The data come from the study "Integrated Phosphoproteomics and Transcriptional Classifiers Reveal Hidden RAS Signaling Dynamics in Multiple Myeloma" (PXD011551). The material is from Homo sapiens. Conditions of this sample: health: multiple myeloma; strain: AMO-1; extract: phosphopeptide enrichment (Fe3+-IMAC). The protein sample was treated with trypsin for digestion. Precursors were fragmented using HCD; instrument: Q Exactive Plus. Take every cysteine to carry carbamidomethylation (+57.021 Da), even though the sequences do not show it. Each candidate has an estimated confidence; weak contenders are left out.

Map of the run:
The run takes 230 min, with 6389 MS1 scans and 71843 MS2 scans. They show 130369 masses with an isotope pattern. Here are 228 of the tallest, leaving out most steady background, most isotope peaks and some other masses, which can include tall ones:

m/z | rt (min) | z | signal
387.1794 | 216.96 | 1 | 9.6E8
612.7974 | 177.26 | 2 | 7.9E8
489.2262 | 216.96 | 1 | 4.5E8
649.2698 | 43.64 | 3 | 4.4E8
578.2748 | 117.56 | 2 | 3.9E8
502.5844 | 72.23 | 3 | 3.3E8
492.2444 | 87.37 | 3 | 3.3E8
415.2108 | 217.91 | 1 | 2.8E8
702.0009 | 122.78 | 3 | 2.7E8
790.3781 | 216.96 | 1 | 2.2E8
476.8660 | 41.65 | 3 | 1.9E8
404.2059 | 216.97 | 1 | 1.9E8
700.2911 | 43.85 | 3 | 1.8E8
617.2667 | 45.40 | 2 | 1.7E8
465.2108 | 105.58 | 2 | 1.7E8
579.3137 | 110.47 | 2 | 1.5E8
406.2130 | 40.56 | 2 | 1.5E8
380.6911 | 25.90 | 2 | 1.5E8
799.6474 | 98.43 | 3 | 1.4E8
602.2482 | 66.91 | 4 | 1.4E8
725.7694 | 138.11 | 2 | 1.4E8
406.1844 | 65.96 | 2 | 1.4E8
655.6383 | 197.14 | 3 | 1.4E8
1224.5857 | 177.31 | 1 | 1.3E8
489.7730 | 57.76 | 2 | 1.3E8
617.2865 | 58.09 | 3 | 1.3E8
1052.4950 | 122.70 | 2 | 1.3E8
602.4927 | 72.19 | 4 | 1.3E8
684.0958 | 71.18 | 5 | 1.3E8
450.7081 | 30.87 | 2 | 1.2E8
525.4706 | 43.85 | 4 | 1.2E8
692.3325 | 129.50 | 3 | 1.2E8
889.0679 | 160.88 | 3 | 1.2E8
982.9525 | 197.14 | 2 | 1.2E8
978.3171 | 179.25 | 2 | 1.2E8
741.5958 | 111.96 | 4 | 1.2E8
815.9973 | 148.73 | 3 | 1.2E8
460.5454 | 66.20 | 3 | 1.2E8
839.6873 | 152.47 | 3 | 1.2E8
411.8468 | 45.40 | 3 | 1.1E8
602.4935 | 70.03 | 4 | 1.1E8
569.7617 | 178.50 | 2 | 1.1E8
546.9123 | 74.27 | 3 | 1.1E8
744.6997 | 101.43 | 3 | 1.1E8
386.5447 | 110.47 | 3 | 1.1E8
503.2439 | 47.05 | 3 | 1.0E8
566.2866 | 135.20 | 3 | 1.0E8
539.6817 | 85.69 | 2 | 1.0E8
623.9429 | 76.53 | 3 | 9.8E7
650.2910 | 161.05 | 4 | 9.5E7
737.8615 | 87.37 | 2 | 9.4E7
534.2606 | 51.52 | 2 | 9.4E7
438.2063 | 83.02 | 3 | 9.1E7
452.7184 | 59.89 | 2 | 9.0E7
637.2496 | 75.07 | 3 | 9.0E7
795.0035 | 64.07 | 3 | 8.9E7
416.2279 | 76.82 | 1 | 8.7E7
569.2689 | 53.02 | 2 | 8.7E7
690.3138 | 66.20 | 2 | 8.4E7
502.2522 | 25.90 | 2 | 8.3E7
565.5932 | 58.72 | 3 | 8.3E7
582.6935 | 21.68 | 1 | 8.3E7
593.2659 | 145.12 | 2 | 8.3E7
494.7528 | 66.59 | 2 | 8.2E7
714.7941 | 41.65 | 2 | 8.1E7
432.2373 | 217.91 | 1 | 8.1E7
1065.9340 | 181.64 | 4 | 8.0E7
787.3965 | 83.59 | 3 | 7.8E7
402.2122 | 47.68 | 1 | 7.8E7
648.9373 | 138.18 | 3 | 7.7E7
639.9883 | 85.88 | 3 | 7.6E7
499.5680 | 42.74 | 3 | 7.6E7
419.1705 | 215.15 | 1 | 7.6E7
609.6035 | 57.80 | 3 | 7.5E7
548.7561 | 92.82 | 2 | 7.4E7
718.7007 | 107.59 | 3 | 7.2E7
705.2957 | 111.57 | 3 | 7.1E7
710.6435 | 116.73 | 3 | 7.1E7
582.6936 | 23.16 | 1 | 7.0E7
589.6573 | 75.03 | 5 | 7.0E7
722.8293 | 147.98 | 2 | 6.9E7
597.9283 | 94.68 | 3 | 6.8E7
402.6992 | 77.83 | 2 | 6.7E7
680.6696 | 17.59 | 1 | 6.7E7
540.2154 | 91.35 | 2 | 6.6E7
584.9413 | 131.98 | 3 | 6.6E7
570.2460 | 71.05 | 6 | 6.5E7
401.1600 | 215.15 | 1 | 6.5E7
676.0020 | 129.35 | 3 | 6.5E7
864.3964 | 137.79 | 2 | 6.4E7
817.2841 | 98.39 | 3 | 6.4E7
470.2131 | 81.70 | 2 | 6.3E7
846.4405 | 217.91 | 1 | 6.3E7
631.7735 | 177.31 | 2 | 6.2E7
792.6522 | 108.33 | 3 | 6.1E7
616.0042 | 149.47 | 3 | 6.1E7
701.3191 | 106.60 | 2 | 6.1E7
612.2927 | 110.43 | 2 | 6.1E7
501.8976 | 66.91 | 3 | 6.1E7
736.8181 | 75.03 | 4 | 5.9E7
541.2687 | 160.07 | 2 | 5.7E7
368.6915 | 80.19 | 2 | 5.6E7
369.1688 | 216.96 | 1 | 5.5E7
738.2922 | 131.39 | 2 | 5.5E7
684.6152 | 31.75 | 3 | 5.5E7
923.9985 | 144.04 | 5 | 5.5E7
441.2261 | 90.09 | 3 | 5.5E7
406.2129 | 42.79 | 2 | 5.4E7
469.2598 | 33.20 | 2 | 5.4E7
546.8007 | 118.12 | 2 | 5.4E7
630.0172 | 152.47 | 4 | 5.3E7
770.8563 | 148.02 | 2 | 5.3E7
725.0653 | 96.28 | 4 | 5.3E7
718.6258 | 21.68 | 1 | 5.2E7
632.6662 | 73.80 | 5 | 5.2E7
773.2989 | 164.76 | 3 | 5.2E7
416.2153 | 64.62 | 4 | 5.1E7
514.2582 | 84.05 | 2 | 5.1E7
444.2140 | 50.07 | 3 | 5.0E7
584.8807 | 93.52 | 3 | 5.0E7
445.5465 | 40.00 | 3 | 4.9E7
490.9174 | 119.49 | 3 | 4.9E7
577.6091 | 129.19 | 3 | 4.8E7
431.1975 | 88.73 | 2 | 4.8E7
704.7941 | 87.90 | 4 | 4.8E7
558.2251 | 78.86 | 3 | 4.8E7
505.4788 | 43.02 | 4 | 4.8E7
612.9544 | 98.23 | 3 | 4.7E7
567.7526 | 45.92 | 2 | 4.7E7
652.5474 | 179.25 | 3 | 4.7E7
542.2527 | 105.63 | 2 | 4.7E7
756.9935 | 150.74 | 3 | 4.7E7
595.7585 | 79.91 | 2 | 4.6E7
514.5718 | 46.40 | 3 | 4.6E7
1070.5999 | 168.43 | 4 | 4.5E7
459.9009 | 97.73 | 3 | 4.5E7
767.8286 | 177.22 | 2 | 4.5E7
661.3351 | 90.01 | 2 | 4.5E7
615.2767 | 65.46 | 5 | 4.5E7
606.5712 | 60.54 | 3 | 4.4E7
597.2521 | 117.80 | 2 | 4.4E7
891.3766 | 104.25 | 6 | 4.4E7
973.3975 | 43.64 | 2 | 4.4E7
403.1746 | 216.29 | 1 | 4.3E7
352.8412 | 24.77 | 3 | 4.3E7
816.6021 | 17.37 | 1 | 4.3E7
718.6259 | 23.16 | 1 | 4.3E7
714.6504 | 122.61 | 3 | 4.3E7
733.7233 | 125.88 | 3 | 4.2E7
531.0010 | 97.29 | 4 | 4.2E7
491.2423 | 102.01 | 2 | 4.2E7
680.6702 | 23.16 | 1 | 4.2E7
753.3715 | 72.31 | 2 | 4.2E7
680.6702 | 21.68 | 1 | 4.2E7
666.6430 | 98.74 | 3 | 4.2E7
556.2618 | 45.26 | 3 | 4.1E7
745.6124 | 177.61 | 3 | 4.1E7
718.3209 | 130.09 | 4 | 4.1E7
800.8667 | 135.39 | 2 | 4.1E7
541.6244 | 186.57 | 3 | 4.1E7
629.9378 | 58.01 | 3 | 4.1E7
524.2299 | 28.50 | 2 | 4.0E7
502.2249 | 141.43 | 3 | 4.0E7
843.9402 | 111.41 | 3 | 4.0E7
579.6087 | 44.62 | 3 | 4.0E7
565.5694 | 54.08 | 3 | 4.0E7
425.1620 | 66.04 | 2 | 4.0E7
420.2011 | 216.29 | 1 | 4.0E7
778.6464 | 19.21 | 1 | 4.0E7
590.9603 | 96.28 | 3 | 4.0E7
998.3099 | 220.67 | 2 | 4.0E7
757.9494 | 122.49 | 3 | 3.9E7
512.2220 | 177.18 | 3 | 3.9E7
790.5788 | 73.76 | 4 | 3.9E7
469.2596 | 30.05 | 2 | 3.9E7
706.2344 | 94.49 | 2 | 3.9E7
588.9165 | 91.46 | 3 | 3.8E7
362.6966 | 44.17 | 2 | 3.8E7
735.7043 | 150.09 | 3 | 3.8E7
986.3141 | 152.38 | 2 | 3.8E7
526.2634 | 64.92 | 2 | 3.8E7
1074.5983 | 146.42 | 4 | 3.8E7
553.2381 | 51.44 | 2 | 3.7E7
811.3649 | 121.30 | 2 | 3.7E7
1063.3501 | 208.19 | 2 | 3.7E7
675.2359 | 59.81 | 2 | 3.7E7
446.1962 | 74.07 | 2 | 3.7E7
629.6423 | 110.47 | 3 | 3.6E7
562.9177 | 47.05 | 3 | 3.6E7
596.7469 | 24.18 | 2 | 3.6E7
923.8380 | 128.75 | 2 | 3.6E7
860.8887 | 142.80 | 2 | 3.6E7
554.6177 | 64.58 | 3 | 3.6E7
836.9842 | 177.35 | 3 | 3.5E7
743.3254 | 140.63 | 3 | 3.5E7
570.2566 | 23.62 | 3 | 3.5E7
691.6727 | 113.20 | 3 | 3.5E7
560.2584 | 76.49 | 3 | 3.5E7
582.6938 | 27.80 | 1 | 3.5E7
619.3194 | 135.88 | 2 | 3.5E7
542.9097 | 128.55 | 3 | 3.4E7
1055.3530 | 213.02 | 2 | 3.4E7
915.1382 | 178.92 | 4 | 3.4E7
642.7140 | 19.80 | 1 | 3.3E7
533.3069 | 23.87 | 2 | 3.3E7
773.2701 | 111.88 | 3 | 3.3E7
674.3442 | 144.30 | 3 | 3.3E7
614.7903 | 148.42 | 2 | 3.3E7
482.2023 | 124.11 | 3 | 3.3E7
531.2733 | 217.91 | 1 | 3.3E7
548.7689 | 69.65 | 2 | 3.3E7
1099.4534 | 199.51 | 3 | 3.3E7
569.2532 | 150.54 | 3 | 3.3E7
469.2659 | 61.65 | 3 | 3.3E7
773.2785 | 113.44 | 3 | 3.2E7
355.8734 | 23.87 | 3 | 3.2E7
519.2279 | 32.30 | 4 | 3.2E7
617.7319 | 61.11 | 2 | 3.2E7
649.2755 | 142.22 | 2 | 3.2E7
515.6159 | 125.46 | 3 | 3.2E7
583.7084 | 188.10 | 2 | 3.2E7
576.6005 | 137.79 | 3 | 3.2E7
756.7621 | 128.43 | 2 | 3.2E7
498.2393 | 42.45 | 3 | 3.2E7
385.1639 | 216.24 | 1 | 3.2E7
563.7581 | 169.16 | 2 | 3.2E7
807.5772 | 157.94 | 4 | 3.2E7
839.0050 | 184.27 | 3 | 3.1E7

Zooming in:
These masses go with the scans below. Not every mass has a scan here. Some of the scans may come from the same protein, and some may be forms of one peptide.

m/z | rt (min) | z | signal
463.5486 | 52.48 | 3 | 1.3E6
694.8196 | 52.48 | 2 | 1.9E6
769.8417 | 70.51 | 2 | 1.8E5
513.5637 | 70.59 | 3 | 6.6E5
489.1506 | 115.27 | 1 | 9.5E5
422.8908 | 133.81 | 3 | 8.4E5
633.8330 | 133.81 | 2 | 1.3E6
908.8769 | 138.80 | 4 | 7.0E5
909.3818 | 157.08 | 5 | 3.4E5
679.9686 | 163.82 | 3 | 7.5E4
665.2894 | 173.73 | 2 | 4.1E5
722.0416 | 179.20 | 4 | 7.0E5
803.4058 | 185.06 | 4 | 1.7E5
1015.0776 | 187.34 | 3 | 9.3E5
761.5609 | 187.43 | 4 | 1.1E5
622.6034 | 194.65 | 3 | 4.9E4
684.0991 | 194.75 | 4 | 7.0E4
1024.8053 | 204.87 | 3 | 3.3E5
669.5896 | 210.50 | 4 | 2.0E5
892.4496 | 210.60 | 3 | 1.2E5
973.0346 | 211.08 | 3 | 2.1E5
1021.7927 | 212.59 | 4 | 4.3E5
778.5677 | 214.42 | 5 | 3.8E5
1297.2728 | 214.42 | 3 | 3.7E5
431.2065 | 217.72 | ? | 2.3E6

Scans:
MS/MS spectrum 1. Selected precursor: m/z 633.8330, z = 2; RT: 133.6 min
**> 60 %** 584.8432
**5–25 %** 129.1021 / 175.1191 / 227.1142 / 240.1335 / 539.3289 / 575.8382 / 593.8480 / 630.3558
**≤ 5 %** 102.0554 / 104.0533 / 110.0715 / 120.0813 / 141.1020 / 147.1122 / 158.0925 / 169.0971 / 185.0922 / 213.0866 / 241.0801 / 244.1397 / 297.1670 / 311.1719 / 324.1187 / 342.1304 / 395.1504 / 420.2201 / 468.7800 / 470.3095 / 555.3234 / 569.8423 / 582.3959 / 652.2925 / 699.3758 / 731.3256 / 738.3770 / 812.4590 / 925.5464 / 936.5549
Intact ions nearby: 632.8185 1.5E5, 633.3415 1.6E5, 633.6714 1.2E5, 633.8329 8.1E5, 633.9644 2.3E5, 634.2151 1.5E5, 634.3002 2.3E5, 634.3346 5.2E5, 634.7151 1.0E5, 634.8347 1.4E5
Annotated peaks: 175.1191 [y(1) +R]; 420.2201 [y(4) +SSA]; 630.3558 [y(6) +PL]; 244.1397 [b(2) +SR]; 470.3095 [b(4) +LL]; 158.0925 [y(1)-NH3]; 699.3758 [y(7)-H3PO4]; 812.4590 [y(8)-H3PO4]; 925.5464 [y(9)-H3PO4]; 227.1142 [b(2)-NH3]; 539.3289 [b(5)-H3PO4]; 584.8432 [parent-H3PO4++]
Best candidate: SRLLS[Phospho]PLSSAR
How sure: 99%
Source protein: Isoform 2 of Ribonucleoprotein PTB-binding 1 (RAVER1, Q8IY67-2)

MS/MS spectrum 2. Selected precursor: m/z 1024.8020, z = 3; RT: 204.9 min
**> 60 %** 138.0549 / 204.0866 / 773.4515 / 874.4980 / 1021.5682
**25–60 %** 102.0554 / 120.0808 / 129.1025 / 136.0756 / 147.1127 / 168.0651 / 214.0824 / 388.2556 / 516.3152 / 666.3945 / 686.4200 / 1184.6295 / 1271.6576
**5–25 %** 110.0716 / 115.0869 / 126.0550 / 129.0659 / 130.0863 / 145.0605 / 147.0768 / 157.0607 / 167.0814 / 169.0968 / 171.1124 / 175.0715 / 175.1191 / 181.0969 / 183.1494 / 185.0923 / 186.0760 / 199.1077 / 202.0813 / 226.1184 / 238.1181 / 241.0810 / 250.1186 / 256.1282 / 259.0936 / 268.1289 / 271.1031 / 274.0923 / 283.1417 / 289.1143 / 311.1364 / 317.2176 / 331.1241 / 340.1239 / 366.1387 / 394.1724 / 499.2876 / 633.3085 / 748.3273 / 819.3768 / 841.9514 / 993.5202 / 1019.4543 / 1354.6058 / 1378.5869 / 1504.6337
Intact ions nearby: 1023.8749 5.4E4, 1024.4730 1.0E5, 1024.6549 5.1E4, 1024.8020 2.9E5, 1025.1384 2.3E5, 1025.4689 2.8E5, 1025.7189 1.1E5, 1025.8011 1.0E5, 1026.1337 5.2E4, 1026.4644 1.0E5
Annotated peaks: 147.1127 [y(1) +K]; 317.2176 [y(3) +GL]; 388.2556 [y(4) +A]; 516.3152 [y(5) +Q]; 686.4200 [y(7) +GL]; 773.4515 [y(8) +S]; 874.4980 [y(9) +T]; 1021.5682 [y(10) +F]; 1184.6295 [y(11) +Y]; 1271.6576 [y(12) +S]; 175.0715 [b(2) +SS]; 289.1143 [b(4) +GG]; 129.1025 [y(1)-H2O]; 130.0863 [y(1)-NH3]; 499.2876 [y(5)-NH3]; 157.0607 [b(2)-H2O]; 214.0824 [b(3)-H2O]; 271.1031 [b(4)-H2O]; 1504.6337 [b(17)-H3PO4]; 147.0768 [a(2)]; 129.0659 [internal AG]; 145.0605 [internal SG]; 171.1124 [internal GL]; 181.0969 [internal PT-H2O]; 199.1077 [internal PT]; 202.0813 [internal SGG]; 283.1417 [internal FY-CO]; 311.1364 [internal FY]; 110.0716 [H immonium]; 120.0808 [F immonium]; 136.0756 [Y immonium]
Best candidate: SSGGSGGGPLSHFYSGS[Phospho]PTSYFTSGLQAGLK via the M+1 peak
How sure: 40%
Other candidates: SSGGSGGGPLS[Phospho]HFYSGSPTSYFTSGLQAGLK via the M+1 peak (25%); SSGGSGGGPLSHFYS[Phospho]GSPTSYFTSGLQAGLK via the M+1 peak (15%)
The fragments leave the site open.
Source protein: Isoform 2 of Ribonucleoprotein PTB-binding 1 (RAVER1, Q8IY67-2), if the peptide is right

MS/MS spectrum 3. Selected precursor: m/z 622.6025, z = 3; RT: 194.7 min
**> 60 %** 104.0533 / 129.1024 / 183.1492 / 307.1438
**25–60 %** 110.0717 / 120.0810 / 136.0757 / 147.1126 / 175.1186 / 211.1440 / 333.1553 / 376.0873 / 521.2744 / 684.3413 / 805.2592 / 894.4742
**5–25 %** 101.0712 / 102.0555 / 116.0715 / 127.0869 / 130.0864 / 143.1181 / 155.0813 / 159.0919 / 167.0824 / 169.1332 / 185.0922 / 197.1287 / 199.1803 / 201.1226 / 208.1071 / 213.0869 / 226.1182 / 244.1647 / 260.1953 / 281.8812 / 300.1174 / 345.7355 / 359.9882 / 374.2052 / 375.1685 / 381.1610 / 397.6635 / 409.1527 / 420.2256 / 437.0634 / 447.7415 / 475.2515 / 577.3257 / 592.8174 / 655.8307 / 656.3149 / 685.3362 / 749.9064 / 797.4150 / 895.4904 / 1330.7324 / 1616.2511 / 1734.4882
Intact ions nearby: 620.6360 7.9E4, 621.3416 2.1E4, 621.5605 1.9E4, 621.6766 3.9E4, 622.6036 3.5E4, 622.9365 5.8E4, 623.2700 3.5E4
Annotated peaks: 147.1126 [y(1) +K]; 307.1438 [y(2) +C]; 420.2256 [y(3) +L]; 521.2744 [y(4) +T]; 684.3413 [y(5) +Y]; 797.4150 [y(6) +L]; 894.4742 [y(7) +P]; 447.7415 [y(7)++]; 226.1182 [b(2) +QP]; 129.1024 [y(1)-H2O]; 130.0864 [y(1)-NH3]; 208.1071 [b(2)-H2O]; 376.0873 [b(3)-NH3]; 101.0712 [a(1)]; 374.2052 [internal PLY]; 375.1685 [internal TLC]; 475.2515 [internal PLYT]; 102.0555 [E immonium]; 104.0533 [M immonium]; 136.0757 [Y immonium]
Best candidate: QPS[Phospho]MSETMPLYTLCK
How sure: 60%
Other candidates: QPSMS[Phospho]ETMPLYTLCK (25%); QPSMSET[Phospho]MPLYTLCK (10%)
The fragments leave the site open.
Source protein: RNA polymerase II subunit A C-terminal domain phosphatase (CTDP1, Q9Y5B0)

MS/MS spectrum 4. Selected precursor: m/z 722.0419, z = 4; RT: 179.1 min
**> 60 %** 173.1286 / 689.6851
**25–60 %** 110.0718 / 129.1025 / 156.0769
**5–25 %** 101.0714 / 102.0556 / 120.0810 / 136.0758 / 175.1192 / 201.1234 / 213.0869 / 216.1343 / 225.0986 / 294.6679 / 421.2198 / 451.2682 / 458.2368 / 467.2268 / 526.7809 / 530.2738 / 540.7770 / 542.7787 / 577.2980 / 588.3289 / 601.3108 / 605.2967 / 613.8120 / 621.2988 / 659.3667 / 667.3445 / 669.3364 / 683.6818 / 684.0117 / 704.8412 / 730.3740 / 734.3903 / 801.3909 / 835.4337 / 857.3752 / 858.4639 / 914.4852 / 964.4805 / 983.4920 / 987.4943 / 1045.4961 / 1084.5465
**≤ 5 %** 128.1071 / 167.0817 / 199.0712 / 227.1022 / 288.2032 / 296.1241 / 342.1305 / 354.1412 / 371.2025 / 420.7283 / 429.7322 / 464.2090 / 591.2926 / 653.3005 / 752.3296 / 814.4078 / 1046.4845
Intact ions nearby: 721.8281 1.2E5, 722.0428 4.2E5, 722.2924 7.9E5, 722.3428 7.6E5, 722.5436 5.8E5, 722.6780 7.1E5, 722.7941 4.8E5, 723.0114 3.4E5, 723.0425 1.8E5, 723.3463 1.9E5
Annotated peaks: 156.0769 [y(1) +H]; 371.2025 [y(3) +SK]; 458.2368 [y(4) +S]; 621.2988 [y(5) +Y]; 734.3903 [y(6) +L]; 835.4337 [y(7) +T]; 964.4805 [y(8) +E]; 201.1234 [b(2) +SL]; 667.3445 [b(6)]; 814.4078 [b(7) +F]; 653.3005 [y(11)-H3PO4++]; 173.1286 [a(2)]; 354.1412 [internal SHE]; 451.2682 [internal LLSH]; 467.2268 [internal LSHE]; 101.0714 [Q immonium]; 102.0556 [E immonium]; 110.0718 [H immonium]; 120.0810 [F immonium]; 136.0758 [Y immonium]
Best candidate: SLLSHEFQDET[Phospho]DT[Phospho]EEETLYSSKH
How sure: 95%
Source protein: Carboxypeptidase D (CPD, O75976)

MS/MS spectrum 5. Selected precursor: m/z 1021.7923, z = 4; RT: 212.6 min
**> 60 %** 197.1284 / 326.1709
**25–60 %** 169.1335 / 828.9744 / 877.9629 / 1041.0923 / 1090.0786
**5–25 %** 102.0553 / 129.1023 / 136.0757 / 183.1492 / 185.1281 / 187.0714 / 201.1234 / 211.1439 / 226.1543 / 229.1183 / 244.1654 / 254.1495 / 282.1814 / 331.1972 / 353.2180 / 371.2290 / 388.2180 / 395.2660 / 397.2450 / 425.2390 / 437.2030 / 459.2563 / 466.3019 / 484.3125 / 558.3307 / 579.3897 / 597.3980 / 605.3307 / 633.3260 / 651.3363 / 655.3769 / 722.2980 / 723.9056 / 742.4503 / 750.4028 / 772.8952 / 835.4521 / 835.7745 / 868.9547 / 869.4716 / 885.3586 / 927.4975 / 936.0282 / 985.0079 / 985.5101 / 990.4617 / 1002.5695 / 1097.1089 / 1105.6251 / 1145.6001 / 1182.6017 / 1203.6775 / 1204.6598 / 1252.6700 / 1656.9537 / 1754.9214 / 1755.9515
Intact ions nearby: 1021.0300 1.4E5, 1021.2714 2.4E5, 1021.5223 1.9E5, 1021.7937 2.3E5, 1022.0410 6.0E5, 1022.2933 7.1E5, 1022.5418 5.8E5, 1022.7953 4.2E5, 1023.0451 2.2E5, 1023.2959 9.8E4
Annotated peaks: 244.1654 [y(2) +PK]; 331.1972 [y(3) +S]; 388.2180 [y(4) +G]; 459.2563 [y(5) +A]; 655.3769 [y(7) +PV]; 990.4617 [y(10) +PAS[Phospho]]; 772.8952 [y(15)++]; 1754.9214 [y(17) +PL]; 877.9629 [y(17)++]; 927.4975 [y(18)++ +V]; 985.0079 [y(19)++ +D]; 1090.0786 [y(21)++ +PL]; 1252.6700 [y(24)++ +PVE]; 185.1281 [b(2) +LA]; 371.2290 [b(4) +SV]; 484.3125 [b(5) +L]; 597.3980 [b(6) +L]; 1182.6017 [b(11)]; 129.1023 [y(1)-H2O]; 226.1543 [y(2)-H2O]; 723.9056 [y(15)-H3PO4++]; 1656.9537 [y(17)-H3PO4]; 828.9744 [y(17)-H3PO4++]; 868.9547 [y(17)-H2O++]; 936.0282 [y(19)-H3PO4++]; 1041.0923 [y(21)-H3PO4++]; 1145.6001 [y(22)-H2O++]; 1203.6775 [y(24)-H3PO4++]; 254.1495 [b(3)-H2O]; 353.2180 [b(4)-H2O]; 466.3019 [b(5)-H2O]; 579.3897 [b(6)-H2O]; 742.4503 [b(7)-H2O]; 169.1335 [internal VP-CO]; 183.1492 [internal PL-CO]; 187.0714 [internal GE]; 197.1284 [internal VP]; 201.1234 [internal EV-CO]; 211.1439 [internal PL]; 229.1183 [internal EV]; 326.1709 [internal EVP]; 425.2390 [internal EVPV]; 651.3363 [internal PVEPLD]; 102.0553 [E immonium]; 136.0757 [Y immonium]; 985.5101 [y(19)++ M+1]
Best candidate: LASVLLYSDYGIGEVPVEPLDVPLPSTIRPAS[Phospho]PVAGSPK
How sure: 95%
Source protein: Bifunctional coenzyme A synthase (COASY, Q13057)

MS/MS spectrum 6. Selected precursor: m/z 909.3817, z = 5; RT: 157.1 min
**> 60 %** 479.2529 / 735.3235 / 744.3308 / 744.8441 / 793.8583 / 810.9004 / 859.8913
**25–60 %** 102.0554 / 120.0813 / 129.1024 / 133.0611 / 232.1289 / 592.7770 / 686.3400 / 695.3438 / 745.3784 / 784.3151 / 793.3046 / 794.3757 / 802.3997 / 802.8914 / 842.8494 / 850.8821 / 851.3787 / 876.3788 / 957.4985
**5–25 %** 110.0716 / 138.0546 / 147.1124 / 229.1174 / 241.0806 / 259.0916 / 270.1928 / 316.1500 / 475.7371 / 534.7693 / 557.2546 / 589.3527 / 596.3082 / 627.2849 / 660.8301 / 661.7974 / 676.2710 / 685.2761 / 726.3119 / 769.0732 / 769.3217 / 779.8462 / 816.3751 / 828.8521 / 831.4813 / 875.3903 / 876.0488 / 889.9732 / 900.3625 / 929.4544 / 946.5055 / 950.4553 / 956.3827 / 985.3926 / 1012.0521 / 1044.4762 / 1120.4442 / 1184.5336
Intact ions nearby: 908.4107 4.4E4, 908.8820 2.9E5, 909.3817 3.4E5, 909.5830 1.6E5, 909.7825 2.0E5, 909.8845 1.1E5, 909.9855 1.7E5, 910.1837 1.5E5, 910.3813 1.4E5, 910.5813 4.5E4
Annotated peaks: 147.1124 [y(1) +K]; 957.4985 [y(9)]; 479.2529 [y(9)++]; 475.7371 [b(8)++]; 596.3082 [b(10)++ +LQ]; 660.8301 [b(11)++ +E]; 129.1024 [y(1)-H2O]; 534.7693 [y(10)-H2O++]; 816.3751 [y(15)-H3PO4++]; 859.8913 [y(16)-H3PO4++]; 900.3625 [y(16)-NH3++]; 102.0554 [E immonium]; 110.0716 [H immonium]; 120.0813 [F immonium]
Best candidate: LLRDDEAHLQEDQGEEECFHDCSAS[Phospho]FEEEPGADKVENK
How sure: 40%
Other candidates: LLRDDEAHLQEDQGEEECFHDCS[Phospho]ASFEEEPGADKVENK (15%)
The fragments leave the site open.
Source protein: Tetratricopeptide repeat protein 1 (TTC1, Q99614), if the peptide is right

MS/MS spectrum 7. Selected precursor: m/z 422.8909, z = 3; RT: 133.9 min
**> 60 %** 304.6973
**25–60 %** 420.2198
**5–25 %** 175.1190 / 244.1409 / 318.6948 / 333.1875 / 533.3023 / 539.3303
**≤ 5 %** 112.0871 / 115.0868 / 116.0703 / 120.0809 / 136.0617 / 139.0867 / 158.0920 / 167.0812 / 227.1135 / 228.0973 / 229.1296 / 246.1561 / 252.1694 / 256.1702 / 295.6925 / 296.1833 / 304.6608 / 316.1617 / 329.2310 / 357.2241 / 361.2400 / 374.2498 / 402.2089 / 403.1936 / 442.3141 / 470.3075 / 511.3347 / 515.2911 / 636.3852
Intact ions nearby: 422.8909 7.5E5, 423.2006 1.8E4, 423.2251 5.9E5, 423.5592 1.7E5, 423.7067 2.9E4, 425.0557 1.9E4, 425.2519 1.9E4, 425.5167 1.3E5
The same neutral mass as scan 1, in a different charge state and at about the same time. Shared peaks include scan 1's b(2), b(4), y(1) and y(4).
Annotated peaks: 175.1190 [y(1) +R]; 246.1561 [y(2) +A]; 333.1875 [y(3) +S]; 420.2198 [y(4) +S]; 533.3023 [y(5) +L]; 244.1409 [b(2) +SR]; 357.2241 [b(3) +L]; 470.3075 [b(4) +L]; 158.0920 [y(1)-NH3]; 229.1296 [y(2)-NH3]; 316.1617 [y(3)-NH3]; 402.2089 [y(4)-H2O]; 403.1936 [y(4)-NH3]; 515.2911 [y(5)-H2O]; 227.1135 [b(2)-NH3]; 539.3303 [b(5)-H3PO4]; 636.3852 [b(6)-H3PO4]; 318.6948 [b(6)-H3PO4++]; 329.2310 [a(3)]; 442.3141 [a(4)]; 112.0871 [R-NH3 immonium]
Best candidate: SRLLS[Phospho]PLSSAR
How sure: 99%
Source protein: Isoform 2 of Ribonucleoprotein PTB-binding 1 (RAVER1, Q8IY67-2)

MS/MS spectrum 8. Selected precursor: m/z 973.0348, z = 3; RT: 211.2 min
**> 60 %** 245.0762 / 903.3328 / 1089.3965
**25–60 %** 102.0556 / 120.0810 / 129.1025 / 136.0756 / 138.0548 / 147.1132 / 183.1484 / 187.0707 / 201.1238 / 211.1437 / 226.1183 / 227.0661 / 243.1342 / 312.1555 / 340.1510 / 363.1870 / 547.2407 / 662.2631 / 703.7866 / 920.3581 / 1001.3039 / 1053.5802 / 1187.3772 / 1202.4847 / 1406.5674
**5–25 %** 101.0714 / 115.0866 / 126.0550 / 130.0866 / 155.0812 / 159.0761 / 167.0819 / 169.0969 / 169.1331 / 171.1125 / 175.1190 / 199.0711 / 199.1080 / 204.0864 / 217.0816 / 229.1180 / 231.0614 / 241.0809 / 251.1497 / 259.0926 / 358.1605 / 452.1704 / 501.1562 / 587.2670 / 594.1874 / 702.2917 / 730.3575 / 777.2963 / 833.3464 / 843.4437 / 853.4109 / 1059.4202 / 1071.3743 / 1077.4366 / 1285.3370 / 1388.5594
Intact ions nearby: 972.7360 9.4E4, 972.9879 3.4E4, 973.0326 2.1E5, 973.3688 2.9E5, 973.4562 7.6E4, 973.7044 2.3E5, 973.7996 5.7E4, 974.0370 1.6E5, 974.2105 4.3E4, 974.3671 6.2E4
Annotated peaks: 147.1132 [y(1) +K]; 363.1870 [y(3) +SE]; 1285.3370 [y(11)]; 245.0762 [b(2) +ED]; 358.1605 [b(3) +L]; 1077.4366 [b(9)]; 1406.5674 [b(12) +VDD]; 703.7866 [b(12)++]; 129.1025 [y(1)-H2O]; 130.0866 [y(1)-NH3]; 547.2407 [y(5)-H3PO4]; 662.2631 [y(6)-H3PO4]; 777.2963 [y(7)-H3PO4]; 1001.3039 [y(9)-H3PO4]; 501.1562 [y(9)-H3PO4++]; 1187.3772 [y(11)-H3PO4]; 594.1874 [y(11)-H3PO4++]; 227.0661 [b(2)-H2O]; 340.1510 [b(3)-H2O]; 1059.4202 [b(9)-H2O]; 1388.5594 [b(12)-H2O]; 102.0556 [a(1)]; 217.0816 [a(2)]
Best candidate: EDLESMDKEVDDILGEGS[Phospho]DDS[Phospho]DSEK
How sure: 90%
Source protein: RNA polymerase II subunit A C-terminal domain phosphatase (CTDP1, Q9Y5B0)

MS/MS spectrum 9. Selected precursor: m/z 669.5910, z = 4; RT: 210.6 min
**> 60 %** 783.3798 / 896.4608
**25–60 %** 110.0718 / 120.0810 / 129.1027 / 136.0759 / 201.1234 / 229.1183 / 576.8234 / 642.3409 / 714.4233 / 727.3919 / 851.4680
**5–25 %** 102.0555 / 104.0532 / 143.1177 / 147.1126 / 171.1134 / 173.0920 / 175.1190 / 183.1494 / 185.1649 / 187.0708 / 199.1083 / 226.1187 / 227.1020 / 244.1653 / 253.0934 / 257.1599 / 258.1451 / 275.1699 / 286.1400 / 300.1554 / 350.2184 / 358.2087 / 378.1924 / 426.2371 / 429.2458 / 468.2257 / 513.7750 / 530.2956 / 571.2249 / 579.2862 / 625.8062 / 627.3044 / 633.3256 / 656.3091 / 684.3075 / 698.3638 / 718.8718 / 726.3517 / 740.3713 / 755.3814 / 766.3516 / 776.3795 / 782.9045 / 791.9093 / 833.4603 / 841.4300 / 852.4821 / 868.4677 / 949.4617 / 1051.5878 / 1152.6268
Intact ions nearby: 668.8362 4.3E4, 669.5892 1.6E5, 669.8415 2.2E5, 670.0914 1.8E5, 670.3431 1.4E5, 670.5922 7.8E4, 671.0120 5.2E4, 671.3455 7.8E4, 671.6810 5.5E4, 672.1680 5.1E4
Annotated peaks: 147.1126 [y(1) +K]; 275.1699 [y(2) +Q]; 949.4617 [y(8)]; 625.8062 [y(11)++ +TTV]; 776.3795 [y(14)++ +GLM]; 350.2184 [b(3) +VIH]; 579.2862 [b(5) +DN]; 726.3517 [b(6) +F]; 783.3798 [b(7) +G]; 896.4608 [b(8) +I]; 129.1027 [y(1)-H2O]; 257.1599 [y(2)-H2O]; 258.1451 [y(2)-NH3]; 358.2087 [y(3)-H3PO4]; 429.2458 [y(4)-H3PO4]; 530.2956 [y(5)-H3PO4]; 714.4233 [y(7)-H3PO4]; 851.4680 [y(8)-H3PO4]; 426.2371 [y(8)-H3PO4++]; 1051.5878 [y(10)-H3PO4]; 1152.6268 [y(11)-H3PO4]; 576.8234 [y(11)-H3PO4++]; 642.3409 [y(12)-H3PO4++]; 727.3919 [y(14)-H3PO4++]; 791.9093 [y(15)-H3PO4++]; 766.3516 [b(7)-NH3]; 755.3814 [b(14)-NH3++]; 185.1649 [a(2)]; 698.3638 [a(6)]; 868.4677 [a(8)]; 143.1177 [internal GI-CO]; 171.1134 [internal GI]; 173.0920 [internal TA]; 187.0708 [internal EG]; 201.1234 [internal TV]; 229.1183 [internal VE]; 253.0934 [internal HD]; 286.1400 [internal VEG]; 300.1554 [internal EGL]; 102.0555 [E immonium]; 104.0532 [M immonium]; 110.0718 [H immonium]; 120.0810 [F immonium]
Best candidate: VIHDNFGIVEGLMTTVHAITAT[Phospho]QK
How sure: 90%
Other candidates: VIHDNFGIVEGLMTTVHAIT[Phospho]ATQK (10%)
The fragments leave the site open.
Source protein: Glyceraldehyde-3-phosphate dehydrogenase (GAPDH, P04406)

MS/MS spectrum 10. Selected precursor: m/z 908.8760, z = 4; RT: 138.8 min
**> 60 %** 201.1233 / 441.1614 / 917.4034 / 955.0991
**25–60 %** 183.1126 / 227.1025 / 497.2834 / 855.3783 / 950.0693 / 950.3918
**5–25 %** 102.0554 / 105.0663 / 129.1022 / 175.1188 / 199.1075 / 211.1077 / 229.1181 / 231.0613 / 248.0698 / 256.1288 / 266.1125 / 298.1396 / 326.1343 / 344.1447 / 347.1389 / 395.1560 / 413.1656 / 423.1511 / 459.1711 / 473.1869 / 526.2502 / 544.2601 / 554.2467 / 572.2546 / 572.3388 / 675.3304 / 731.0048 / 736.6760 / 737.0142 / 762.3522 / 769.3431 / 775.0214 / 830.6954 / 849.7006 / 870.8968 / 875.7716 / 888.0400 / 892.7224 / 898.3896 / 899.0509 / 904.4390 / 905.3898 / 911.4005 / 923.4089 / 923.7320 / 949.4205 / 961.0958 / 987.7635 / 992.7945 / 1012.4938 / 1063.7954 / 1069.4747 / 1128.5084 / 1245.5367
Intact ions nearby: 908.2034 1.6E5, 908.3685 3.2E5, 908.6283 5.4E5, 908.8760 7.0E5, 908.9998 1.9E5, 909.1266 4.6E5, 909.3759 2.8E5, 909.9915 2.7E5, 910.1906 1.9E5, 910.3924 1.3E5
Annotated peaks: 175.1188 [y(1) +R]; 497.2834 [y(4) +PQP]; 762.3522 [y(12)++]; 1012.4938 [y(16)++]; 675.3304 [y(16)+++]; 769.3431 [y(18)+++ +S[Phospho]D]; 229.1181 [b(2) +EV]; 344.1447 [b(3) +D]; 459.1711 [b(4) +D]; 572.2546 [b(5) +I]; 211.1077 [b(2)-H2O]; 326.1343 [b(3)-H2O]; 441.1614 [b(4)-H2O]; 554.2467 [b(5)-H2O]; 102.0554 [a(1)]; 201.1233 [a(2)]; 544.2601 [a(5)]
Best candidate: EVDDILGEGS[Phospho]DDS[Phospho]DSEKRRPEEQEEEPQPR via the M+2 peak
How sure: 85%
Source protein: RNA polymerase II subunit A C-terminal domain phosphatase (CTDP1, Q9Y5B0)

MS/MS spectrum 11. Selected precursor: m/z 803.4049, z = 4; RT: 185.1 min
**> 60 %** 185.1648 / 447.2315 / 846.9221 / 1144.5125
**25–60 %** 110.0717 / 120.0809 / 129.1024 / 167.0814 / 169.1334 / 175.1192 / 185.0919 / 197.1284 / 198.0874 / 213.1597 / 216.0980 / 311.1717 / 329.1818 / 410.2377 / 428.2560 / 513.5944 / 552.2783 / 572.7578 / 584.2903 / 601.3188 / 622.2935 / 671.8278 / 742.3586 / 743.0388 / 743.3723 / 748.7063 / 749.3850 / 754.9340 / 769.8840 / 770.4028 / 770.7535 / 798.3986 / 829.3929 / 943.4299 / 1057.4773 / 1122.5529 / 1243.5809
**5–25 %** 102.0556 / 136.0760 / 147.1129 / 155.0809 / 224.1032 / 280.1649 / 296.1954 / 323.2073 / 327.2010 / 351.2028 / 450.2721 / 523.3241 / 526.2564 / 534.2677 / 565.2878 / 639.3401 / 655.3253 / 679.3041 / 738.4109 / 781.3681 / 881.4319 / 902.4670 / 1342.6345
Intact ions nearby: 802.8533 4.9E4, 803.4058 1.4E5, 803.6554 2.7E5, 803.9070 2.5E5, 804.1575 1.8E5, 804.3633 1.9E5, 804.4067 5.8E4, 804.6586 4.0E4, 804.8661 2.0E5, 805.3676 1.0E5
Annotated peaks: 175.1192 [y(1) +R]; 447.2315 [y(4) +GSQ]; 584.2903 [y(5) +H]; 655.3253 [y(6) +A]; 742.3586 [y(7) +S]; 829.3929 [y(8) +S]; 943.4299 [y(9) +N]; 1057.4773 [y(10) +N]; 1144.5125 [y(11) +S]; 572.7578 [y(11)++]; 1243.5809 [y(12) +V]; 622.2935 [y(12)++]; 1342.6345 [y(13) +V]; 671.8278 [y(13)++]; 769.8840 [y(15)++ +PV]; 513.5944 [y(15)+++]; 798.3986 [y(16)++ +G]; 846.9221 [y(17)++ +P]; 781.3681 [y(23)+++]; 213.1597 [b(2) +LV]; 327.2010 [b(3) +N]; 881.4319 [y(18)-H3PO4++]; 1122.5529 [y(23)-H3PO4++]; 410.2377 [b(4)-H2O]; 523.3241 [b(5)-H2O]; 738.4109 [b(7)-H2O]; 185.1648 [a(2)]; 155.0809 [internal PG]; 167.0814 [internal PS-H2O]; 169.1334 [internal PV-CO]; 185.0919 [internal PS]; 197.1284 [internal PV]; 198.0874 [internal NT-H2O]; 216.0980 [internal NT]; 296.1954 [internal PVV]; 311.1717 [internal NTL-H2O]; 329.1818 [internal NTL]; 351.2028 [internal PGPV]; 450.2721 [internal PGPVV]; 110.0717 [H immonium]
Best candidate: LVNTLNTIPSLGQS[Phospho]PGPVVVSNNSSAHGSQR
How sure: 95%
Source protein: Pogo transposable element with ZNF domain (POGZ, Q7Z3K3)

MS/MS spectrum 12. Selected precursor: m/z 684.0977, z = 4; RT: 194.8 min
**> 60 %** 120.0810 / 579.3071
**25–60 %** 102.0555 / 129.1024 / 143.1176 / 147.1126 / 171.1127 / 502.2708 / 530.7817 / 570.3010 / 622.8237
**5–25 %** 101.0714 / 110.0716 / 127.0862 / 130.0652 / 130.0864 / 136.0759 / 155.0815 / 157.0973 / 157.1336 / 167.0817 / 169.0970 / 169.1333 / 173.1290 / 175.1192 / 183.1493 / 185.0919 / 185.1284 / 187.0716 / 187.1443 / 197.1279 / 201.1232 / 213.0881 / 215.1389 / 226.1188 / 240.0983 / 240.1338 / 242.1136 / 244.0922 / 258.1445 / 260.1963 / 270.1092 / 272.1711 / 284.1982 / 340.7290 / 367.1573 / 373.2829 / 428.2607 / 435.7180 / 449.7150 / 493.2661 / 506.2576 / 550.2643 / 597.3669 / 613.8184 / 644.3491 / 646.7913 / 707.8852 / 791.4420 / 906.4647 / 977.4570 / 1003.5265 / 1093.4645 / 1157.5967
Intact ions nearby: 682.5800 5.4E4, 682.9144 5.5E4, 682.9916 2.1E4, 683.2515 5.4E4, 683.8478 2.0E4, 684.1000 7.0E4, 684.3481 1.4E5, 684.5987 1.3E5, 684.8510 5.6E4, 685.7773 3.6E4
Annotated peaks: 147.1126 [y(1) +K]; 260.1963 [y(2) +L]; 373.2829 [y(3) +L]; 187.1443 [y(3)++]; 597.3669 [y(5) +SH]; 791.4420 [y(7) +GH]; 906.4647 [y(8) +N[Deamidated]]; 1003.5265 [y(9) +P]; 502.2708 [y(9)++]; 530.7817 [y(10)++ +G]; 1157.5967 [y(11) +P]; 579.3071 [y(11)++]; 622.8237 [y(12)++ +S]; 707.8852 [y(14)++ +GL]; 185.1284 [b(2) +AI]; 1093.4645 [b(12)]; 129.1024 [y(1)-H2O]; 130.0864 [y(1)-NH3]; 493.2661 [y(9)-H2O++]; 570.3010 [y(11)-H2O++]; 613.8184 [y(12)-H2O++]; 157.1336 [a(2)]; 127.0862 [internal PG-CO]; 143.1176 [internal IG-CO]; 155.0815 [internal PG]; 157.0973 [internal SP-CO]; 167.0817 [internal SP-H2O]; 171.1127 [internal IG]; 173.1290 [internal LS-CO]; 185.0919 [internal SP]; 187.0716 [internal GE]; 201.1232 [internal LS]; 213.0881 [internal PN[Deamidated]]; 240.1338 [internal LGS-H2O]; 242.1136 [internal SPG]; 244.0922 [internal GEG]; 258.1445 [internal LGS]; 270.1092 [internal GPN[Deamidated]]; 284.1982 [internal GLL]; 102.0555 [E immonium]; 110.0716 [H immonium]
Best candidate: AIGS[Phospho]SPLGSGEGLLGLSPGPN[Deamidated]GHSHLLK
How sure: 75%
Source protein: Isoform 2 of Ribonucleoprotein PTB-binding 1 (RAVER1, Q8IY67-2) (or a close relative), if the peptide is right

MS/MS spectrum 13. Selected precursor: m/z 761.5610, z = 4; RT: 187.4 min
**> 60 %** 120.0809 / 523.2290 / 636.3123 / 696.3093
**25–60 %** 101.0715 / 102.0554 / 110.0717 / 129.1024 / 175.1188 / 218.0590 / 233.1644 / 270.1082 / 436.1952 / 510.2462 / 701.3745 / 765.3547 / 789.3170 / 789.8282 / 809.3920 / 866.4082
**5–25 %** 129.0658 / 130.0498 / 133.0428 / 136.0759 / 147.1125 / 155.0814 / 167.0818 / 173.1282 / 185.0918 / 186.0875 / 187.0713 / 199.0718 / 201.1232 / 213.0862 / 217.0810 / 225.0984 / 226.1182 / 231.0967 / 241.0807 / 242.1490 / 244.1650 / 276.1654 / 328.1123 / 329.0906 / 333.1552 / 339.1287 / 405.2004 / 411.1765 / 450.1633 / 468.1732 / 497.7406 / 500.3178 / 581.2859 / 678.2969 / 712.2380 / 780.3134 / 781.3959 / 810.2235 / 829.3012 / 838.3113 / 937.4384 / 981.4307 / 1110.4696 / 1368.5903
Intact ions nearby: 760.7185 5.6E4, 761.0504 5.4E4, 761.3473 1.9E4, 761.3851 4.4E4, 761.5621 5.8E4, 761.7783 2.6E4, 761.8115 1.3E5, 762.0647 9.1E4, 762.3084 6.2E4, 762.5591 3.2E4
Annotated peaks: 175.1188 [y(1) +R]; 276.1654 [y(2) +T]; 436.1952 [y(3) +C]; 523.2290 [y(4) +S]; 636.3123 [y(5) +L]; 765.3547 [y(6) +E]; 866.4082 [y(7) +T]; 981.4307 [y(8) +D]; 1110.4696 [y(9) +E]; 838.3113 [y(14)++]; 225.0984 [b(2) +HS]; 411.1765 [b(3) +W]; 510.2462 [b(4) +V]; 581.2859 [b(5) +A]; 696.3093 [b(6) +D]; 809.3920 [b(7) +I]; 405.2004 [b(7)++]; 497.7406 [b(9)++ +QG]; 1368.5903 [b(12) +CVD]; 789.3170 [y(14)-H3PO4++]; 829.3012 [y(14)-H2O++]; 678.2969 [b(6)-H2O]; 781.3959 [a(7)]; 155.0814 [internal PG]; 173.1282 [internal LS-CO]; 185.0918 [internal DP-CO]; 186.0875 [internal QG]; 187.0713 [internal AD]; 199.0718 [internal DT-H2O]; 201.1232 [internal LS]; 213.0862 [internal DP]; 217.0810 [internal DT]; 218.0590 [internal GC]; 231.0967 [internal TE]; 242.1490 [internal IQ]; 270.1082 [internal DPG]; 101.0715 [Q immonium]; 102.0554 [E immonium]; 110.0717 [H immonium]; 133.0428 [C(cam) immonium]
Best candidate: HSWVADIQGCVDPGDS[Phospho]EEDTELSCTR
How sure: 99%
Source protein: SH2B adapter protein 2 (SH2B2, O14492)

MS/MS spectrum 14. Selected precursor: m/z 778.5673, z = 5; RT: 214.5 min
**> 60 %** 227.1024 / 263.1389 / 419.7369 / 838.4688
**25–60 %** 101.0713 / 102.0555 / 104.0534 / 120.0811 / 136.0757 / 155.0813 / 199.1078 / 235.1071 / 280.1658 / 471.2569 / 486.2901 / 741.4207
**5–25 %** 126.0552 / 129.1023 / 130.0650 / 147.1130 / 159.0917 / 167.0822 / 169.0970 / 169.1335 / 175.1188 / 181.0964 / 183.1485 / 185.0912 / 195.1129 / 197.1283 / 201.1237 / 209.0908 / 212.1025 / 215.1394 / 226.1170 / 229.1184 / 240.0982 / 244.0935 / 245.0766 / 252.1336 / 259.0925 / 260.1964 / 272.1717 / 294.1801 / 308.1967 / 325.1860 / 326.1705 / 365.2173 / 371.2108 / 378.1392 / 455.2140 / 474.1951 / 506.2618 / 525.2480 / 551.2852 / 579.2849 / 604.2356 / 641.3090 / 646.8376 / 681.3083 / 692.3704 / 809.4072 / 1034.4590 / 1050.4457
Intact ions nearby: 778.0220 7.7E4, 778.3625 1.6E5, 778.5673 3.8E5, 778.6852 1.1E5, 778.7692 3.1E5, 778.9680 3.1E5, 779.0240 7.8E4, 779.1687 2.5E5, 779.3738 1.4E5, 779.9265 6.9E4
Annotated peaks: 147.1130 [y(1) +K]; 260.1964 [y(2) +L]; 486.2901 [y(4) +PE]; 741.4207 [y(7) +PSA]; 371.2108 [y(7)++]; 838.4688 [y(8) +P]; 419.7369 [y(8)++]; 646.8376 [y(12)++]; 1034.4590 [b(8)]; 129.1023 [y(1)-H2O]; 474.1951 [b(4)-H2O]; 235.1071 [a(2)]; 326.1705 [internal EPV]; 455.2140 [internal EEPV]; 604.2356 [internal PVT[Phospho]PE]; 681.3083 [internal PEPEVE]; 101.0713 [Q immonium]; 102.0555 [E immonium]; 104.0534 [M immonium]; 120.0811 [F immonium]; 159.0917 [W immonium]
Best candidate: DFQTLENWMLQTLNEEPVT[Phospho]PEPEVEPPSAPELK via the M+1 peak
How sure: 35%
Other candidates: DFQTLENWMLQT[Phospho]LNEEPVTPEPEVEPPSAPELK via the M+1 peak (15%); DFQT[Phospho]LENWMLQTLNEEPVTPEPEVEPPSAPELK via the M+1 peak (10%)
The fragments leave the site open.
Source protein: Thioredoxin domain-containing protein 5 (TXNDC5, Q8NBS9), if the peptide is right

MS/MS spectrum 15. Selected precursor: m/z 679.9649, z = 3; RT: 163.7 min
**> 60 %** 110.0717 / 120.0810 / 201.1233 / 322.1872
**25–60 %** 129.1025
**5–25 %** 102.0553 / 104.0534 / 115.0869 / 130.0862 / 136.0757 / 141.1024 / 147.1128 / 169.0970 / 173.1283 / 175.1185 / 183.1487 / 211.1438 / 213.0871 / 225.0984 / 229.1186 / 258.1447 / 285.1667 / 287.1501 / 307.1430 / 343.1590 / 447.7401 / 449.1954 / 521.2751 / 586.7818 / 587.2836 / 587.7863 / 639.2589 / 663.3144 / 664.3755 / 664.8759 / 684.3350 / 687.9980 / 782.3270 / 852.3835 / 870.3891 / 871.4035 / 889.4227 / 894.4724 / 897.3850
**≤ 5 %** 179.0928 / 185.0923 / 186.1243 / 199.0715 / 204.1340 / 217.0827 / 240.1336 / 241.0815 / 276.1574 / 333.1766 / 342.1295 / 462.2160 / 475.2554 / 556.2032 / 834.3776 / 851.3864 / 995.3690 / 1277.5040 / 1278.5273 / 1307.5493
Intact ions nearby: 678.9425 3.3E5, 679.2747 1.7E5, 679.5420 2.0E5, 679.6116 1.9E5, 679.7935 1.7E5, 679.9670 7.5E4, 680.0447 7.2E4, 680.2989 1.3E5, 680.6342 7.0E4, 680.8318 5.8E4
Annotated peaks: 147.1128 [y(1) +K]; 307.1430 [y(2) +C]; 521.2751 [y(4) +TL]; 684.3350 [y(5) +Y]; 894.4724 [y(7) +PL]; 447.7401 [y(7)++]; 285.1667 [b(2) +RQ]; 129.1025 [y(1)-H2O]; 130.0862 [y(1)-NH3]; 343.1590 [b(6)-H3PO4++]; 995.3690 [b(8)-H2O]; 102.0553 [E immonium]; 104.0534 [M immonium]; 136.0757 [Y immonium]
Best candidate: RQPSM[Oxidation]S[Phospho]ETMPLYTLCK
How sure: 55%
Other candidates: RQPS[Phospho]M[Oxidation]SETMPLYTLCK (25%); RQPSM[Oxidation]SET[Phospho]MPLYTLCK (10%)
The fragments leave the site open.
Source protein: RNA polymerase II subunit A C-terminal domain phosphatase (CTDP1, Q9Y5B0)

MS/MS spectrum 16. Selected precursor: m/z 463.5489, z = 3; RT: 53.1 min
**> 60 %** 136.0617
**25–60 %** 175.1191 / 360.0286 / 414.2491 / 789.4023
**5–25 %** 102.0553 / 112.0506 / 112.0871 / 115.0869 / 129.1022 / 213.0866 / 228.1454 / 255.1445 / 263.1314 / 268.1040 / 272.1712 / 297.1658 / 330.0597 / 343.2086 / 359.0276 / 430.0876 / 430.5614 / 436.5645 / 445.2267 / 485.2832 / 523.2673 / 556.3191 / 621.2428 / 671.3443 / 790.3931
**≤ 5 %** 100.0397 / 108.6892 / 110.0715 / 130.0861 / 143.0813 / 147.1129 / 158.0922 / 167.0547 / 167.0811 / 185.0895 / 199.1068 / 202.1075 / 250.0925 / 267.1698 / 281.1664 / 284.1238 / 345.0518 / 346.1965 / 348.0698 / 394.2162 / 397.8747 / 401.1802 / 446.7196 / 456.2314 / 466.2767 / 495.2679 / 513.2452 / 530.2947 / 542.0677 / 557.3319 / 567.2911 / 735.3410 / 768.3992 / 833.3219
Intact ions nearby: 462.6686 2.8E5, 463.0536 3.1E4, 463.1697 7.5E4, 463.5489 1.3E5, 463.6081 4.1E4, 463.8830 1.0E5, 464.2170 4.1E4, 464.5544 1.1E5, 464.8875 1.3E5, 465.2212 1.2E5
Annotated peaks: 175.1191 [y(1) +R]; 272.1712 [y(2) +P]; 343.2086 [y(3) +A]; 414.2491 [y(4) +A]; 485.2832 [y(5) +A]; 556.3191 [y(6) +A]; 671.3443 [y(7) +D]; 768.3992 [y(8) +P]; 228.1454 [b(2) +RA]; 621.2428 [b(5) +S[Phospho]PE]; 833.3219 [b(7) +PD]; 158.0922 [y(1)-NH3]; 255.1445 [y(2)-NH3]; 297.1658 [b(3)-H3PO4]; 394.2162 [b(4)-H3PO4]; 523.2673 [b(5)-H3PO4]; 735.3410 [b(7)-H3PO4]; 284.1238 [internal PDA]; 102.0553 [E immonium]; 112.0871 [R-NH3 immonium]
Best candidate: RAS[Phospho]PEPDAAAAPR
How sure: 99%
Source protein: SH2B adapter protein 2 (SH2B2, O14492)

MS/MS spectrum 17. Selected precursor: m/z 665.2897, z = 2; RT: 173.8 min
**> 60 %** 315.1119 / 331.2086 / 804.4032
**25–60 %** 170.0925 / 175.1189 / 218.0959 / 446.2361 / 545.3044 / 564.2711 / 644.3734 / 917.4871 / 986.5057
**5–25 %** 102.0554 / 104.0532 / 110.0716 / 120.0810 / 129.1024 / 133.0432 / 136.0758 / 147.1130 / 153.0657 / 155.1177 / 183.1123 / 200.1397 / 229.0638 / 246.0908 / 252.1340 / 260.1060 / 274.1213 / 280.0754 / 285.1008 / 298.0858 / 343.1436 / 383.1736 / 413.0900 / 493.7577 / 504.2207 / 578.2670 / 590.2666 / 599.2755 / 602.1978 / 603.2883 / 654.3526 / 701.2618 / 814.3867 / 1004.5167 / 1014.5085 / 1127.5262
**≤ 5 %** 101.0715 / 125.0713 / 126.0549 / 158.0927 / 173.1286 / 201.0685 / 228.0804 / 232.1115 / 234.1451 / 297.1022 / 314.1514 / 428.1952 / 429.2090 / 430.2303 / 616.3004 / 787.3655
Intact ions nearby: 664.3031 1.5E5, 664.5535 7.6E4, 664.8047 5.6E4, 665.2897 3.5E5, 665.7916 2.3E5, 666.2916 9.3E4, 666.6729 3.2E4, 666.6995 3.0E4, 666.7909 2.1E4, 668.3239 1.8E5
Annotated peaks: 175.1189 [y(1) +R]; 331.2086 [y(3) +GV]; 446.2361 [y(4) +D]; 545.3044 [y(5) +V]; 644.3734 [y(6) +V]; 804.4032 [y(7) +C]; 917.4871 [y(8) +L]; 246.0908 [b(2) +NM]; 413.0900 [b(3) +S[Phospho]]; 158.0927 [y(1)-NH3]; 429.2090 [y(4)-NH3]; 986.5057 [y(9)-H3PO4]; 493.7577 [y(9)-H3PO4++]; 228.0804 [b(2)-H2O]; 229.0638 [b(2)-NH3]; 315.1119 [b(3)-H3PO4]; 428.1952 [b(4)-H3PO4]; 218.0959 [a(2)]; 616.3004 [parent-H3PO4++]; 232.1115 [internal CV-CO]; 260.1060 [internal CV]; 274.1213 [internal LC]; 104.0532 [M immonium]; 133.0432 [C(cam) immonium]
Best candidate: NMS[Phospho]LCVVDGVR
How sure: 99%
Source protein: SH2B adapter protein 2 (SH2B2, O14492)

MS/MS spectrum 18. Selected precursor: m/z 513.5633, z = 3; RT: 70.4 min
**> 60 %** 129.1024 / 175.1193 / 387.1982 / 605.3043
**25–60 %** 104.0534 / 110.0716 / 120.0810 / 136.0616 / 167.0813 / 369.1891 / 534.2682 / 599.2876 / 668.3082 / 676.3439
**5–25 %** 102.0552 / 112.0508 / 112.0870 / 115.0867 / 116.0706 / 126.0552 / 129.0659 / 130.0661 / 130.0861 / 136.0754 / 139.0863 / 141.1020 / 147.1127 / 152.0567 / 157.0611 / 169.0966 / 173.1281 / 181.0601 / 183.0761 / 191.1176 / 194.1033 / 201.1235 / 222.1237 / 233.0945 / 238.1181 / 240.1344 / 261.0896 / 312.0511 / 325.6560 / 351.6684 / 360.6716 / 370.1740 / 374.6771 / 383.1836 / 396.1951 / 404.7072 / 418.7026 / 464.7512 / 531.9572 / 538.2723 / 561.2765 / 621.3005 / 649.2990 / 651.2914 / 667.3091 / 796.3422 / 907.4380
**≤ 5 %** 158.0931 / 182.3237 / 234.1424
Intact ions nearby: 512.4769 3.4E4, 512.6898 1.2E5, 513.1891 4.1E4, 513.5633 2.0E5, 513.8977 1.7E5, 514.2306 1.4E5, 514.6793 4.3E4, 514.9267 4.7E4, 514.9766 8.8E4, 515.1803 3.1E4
Annotated peaks: 175.1193 [y(1) +R]; 387.1982 [y(3) +PD]; 194.1033 [y(3)++]; 534.2682 [y(4) +F]; 605.3043 [y(5) +A]; 676.3439 [y(6) +A]; 599.2876 [b(5)]; 158.0931 [y(1)-NH3]; 369.1891 [y(3)-H2O]; 370.1740 [y(3)-NH3]; 621.3005 [y(11)-H3PO4++]; 183.0761 [b(2)-NH3]; 668.3082 [b(6)-H3PO4]; 383.1836 [b(7)-H3PO4++]; 418.7026 [b(8)-H3PO4++]; 907.4380 [b(9)-H3PO4]; 141.1020 [internal PA-CO]; 169.0966 [internal PA]; 240.1344 [internal PAA]; 102.0552 [E immonium]; 112.0870 [R-NH3 immonium]; 120.0810 [F immonium]
Best candidate: AQRENS[Phospho]PAAFPDR
How sure: 99%
Source protein: RNA polymerase II subunit A C-terminal domain phosphatase (CTDP1, Q9Y5B0)

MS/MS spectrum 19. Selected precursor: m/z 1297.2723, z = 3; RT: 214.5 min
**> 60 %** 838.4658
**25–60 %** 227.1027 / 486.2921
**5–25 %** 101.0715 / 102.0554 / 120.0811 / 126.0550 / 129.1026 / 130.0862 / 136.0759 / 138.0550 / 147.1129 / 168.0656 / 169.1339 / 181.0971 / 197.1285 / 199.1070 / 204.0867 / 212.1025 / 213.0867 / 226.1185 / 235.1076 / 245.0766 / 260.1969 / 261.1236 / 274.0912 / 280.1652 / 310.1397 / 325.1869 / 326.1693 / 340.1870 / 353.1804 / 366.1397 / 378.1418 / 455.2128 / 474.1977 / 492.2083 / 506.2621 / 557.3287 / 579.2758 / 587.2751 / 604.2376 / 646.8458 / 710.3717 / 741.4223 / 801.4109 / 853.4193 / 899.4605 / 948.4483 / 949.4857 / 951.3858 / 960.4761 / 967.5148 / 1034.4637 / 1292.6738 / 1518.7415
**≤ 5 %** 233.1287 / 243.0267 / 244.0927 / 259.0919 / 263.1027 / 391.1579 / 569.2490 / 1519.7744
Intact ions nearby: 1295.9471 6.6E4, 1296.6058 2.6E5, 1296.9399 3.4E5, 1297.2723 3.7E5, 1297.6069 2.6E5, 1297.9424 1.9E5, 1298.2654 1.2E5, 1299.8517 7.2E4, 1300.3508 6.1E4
Annotated peaks: 147.1129 [y(1) +K]; 260.1969 [y(2) +L]; 486.2921 [y(4) +PE]; 557.3287 [y(5) +A]; 838.4658 [y(8) +PPS]; 967.5148 [y(9) +E]; 1292.6738 [y(12) +PEV]; 646.8458 [y(12)++]; 948.4483 [y(17)++]; 263.1027 [b(2) +DF]; 391.1579 [b(3) +Q]; 492.2083 [b(4) +T]; 1034.4637 [b(8)]; 129.1026 [y(1)-H2O]; 130.0862 [y(1)-NH3]; 801.4109 [y(15)-H3PO4++]; 899.4605 [y(17)-H3PO4++]; 474.1977 [b(4)-H2O]; 235.1076 [a(2)]; 169.1339 [internal PV-CO]; 197.1285 [internal PV]; 199.1070 [internal EP-CO]; 227.1027 [internal EP]; 244.0927 [internal EN]; 259.0919 [internal EE]; 326.1693 [internal EPV]; 340.1870 [internal PEL]; 353.1804 [internal PPSA]; 378.1418 [internal PVT[Phospho]]; 455.2128 [internal EEPV]; 579.2758 [internal PPSAPE]; 604.2376 [internal PVT[Phospho]PE]; 101.0715 [Q immonium]; 102.0554 [E immonium]; 120.0811 [F immonium]
Best candidate: DFQTLENWMLQTLNEEPVT[Phospho]PEPEVEPPSAPELK via the M+2 peak
How sure: 70%
Other candidates: DFQTLENWMLQTLN[Deamidated]EEPVT[Phospho]PEPEVEPPSAPELK via the M+1 peak (10%)
Deamidation and a 13C precursor both add about 1 Da.
Source protein: Thioredoxin domain-containing protein 5 (TXNDC5, Q8NBS9)

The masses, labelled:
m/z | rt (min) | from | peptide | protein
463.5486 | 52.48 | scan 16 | RAS[Phospho]PEPDAAAAPR | SH2B2
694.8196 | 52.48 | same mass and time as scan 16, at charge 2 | RAS[Phospho]PEPDAAAAPR | SH2B2
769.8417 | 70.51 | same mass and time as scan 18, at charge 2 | AQRENS[Phospho]PAAFPDR | CTDP1
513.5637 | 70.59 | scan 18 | AQRENS[Phospho]PAAFPDR | CTDP1
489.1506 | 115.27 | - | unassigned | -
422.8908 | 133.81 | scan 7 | SRLLS[Phospho]PLSSAR | RAVER1
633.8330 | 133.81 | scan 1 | SRLLS[Phospho]PLSSAR | RAVER1
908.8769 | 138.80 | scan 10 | EVDDILGEGS[Phospho]DDS[Phospho]DSEKRRPEEQEEEPQPR via the M+2 peak | CTDP1
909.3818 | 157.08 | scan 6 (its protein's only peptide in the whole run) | LLRDDEAHLQEDQGEEECFHDCSAS[Phospho]FEEEPGADKVENK (only a guess) | TTC1, if the peptide is right (rests on one peptide)
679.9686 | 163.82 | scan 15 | RQPSM[Oxidation]S[Phospho]ETMPLYTLCK (site uncertain) | CTDP1
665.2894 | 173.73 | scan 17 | NMS[Phospho]LCVVDGVR | SH2B2
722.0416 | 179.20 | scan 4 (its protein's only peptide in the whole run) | SLLSHEFQDET[Phospho]DT[Phospho]EEETLYSSKH | CPD (rests on one peptide)
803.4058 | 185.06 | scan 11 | LVNTLNTIPSLGQS[Phospho]PGPVVVSNNSSAHGSQR | POGZ
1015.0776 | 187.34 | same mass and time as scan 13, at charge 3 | HSWVADIQGCVDPGDS[Phospho]EEDTELSCTR | SH2B2
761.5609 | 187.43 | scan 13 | HSWVADIQGCVDPGDS[Phospho]EEDTELSCTR | SH2B2
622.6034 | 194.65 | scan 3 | QPS[Phospho]MSETMPLYTLCK (site uncertain) | CTDP1
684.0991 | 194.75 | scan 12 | AIGS[Phospho]SPLGSGEGLLGLSPGPN[Deamidated]GHSHLLK (uncertain) | RAVER1 (or a close relative), if the peptide is right
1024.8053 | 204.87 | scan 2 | SSGGSGGGPLSHFYSGS[Phospho]PTSYFTSGLQAGLK via the M+1 peak (only a guess) | RAVER1, if the peptide is right
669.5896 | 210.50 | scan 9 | VIHDNFGIVEGLMTTVHAITAT[Phospho]QK (site uncertain) | GAPDH
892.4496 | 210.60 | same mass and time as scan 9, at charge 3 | VIHDNFGIVEGLMTTVHAITAT[Phospho]QK (site uncertain) | GAPDH
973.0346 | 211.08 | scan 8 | EDLESMDKEVDDILGEGS[Phospho]DDS[Phospho]DSEK | CTDP1
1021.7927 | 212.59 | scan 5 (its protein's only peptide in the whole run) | LASVLLYSDYGIGEVPVEPLDVPLPSTIRPAS[Phospho]PVAGSPK | COASY (rests on one peptide)
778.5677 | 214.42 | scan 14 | DFQTLENWMLQTLNEEPVT[Phospho]PEPEVEPPSAPELK via the M+1 peak (only a guess) | TXNDC5, if the peptide is right
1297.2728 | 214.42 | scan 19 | DFQTLENWMLQTLNEEPVT[Phospho]PEPEVEPPSAPELK via the M+2 peak (uncertain) | TXNDC5
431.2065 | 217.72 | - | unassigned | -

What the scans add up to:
- Scans 3, 8, 10, 15 and 18: 5 peptides of RNA polymerase II subunit A C-terminal domain phosphatase (CTDP1, Q9Y5B0). These scans cover residues 735-747 and 836-889 of its 961 residues.
- Scans 13, 16 and 17: 3 peptides of SH2B adapter protein 2 (SH2B2, O14492). These scans cover residues 139-149, 155-167 and 295-320 of its 632 residues.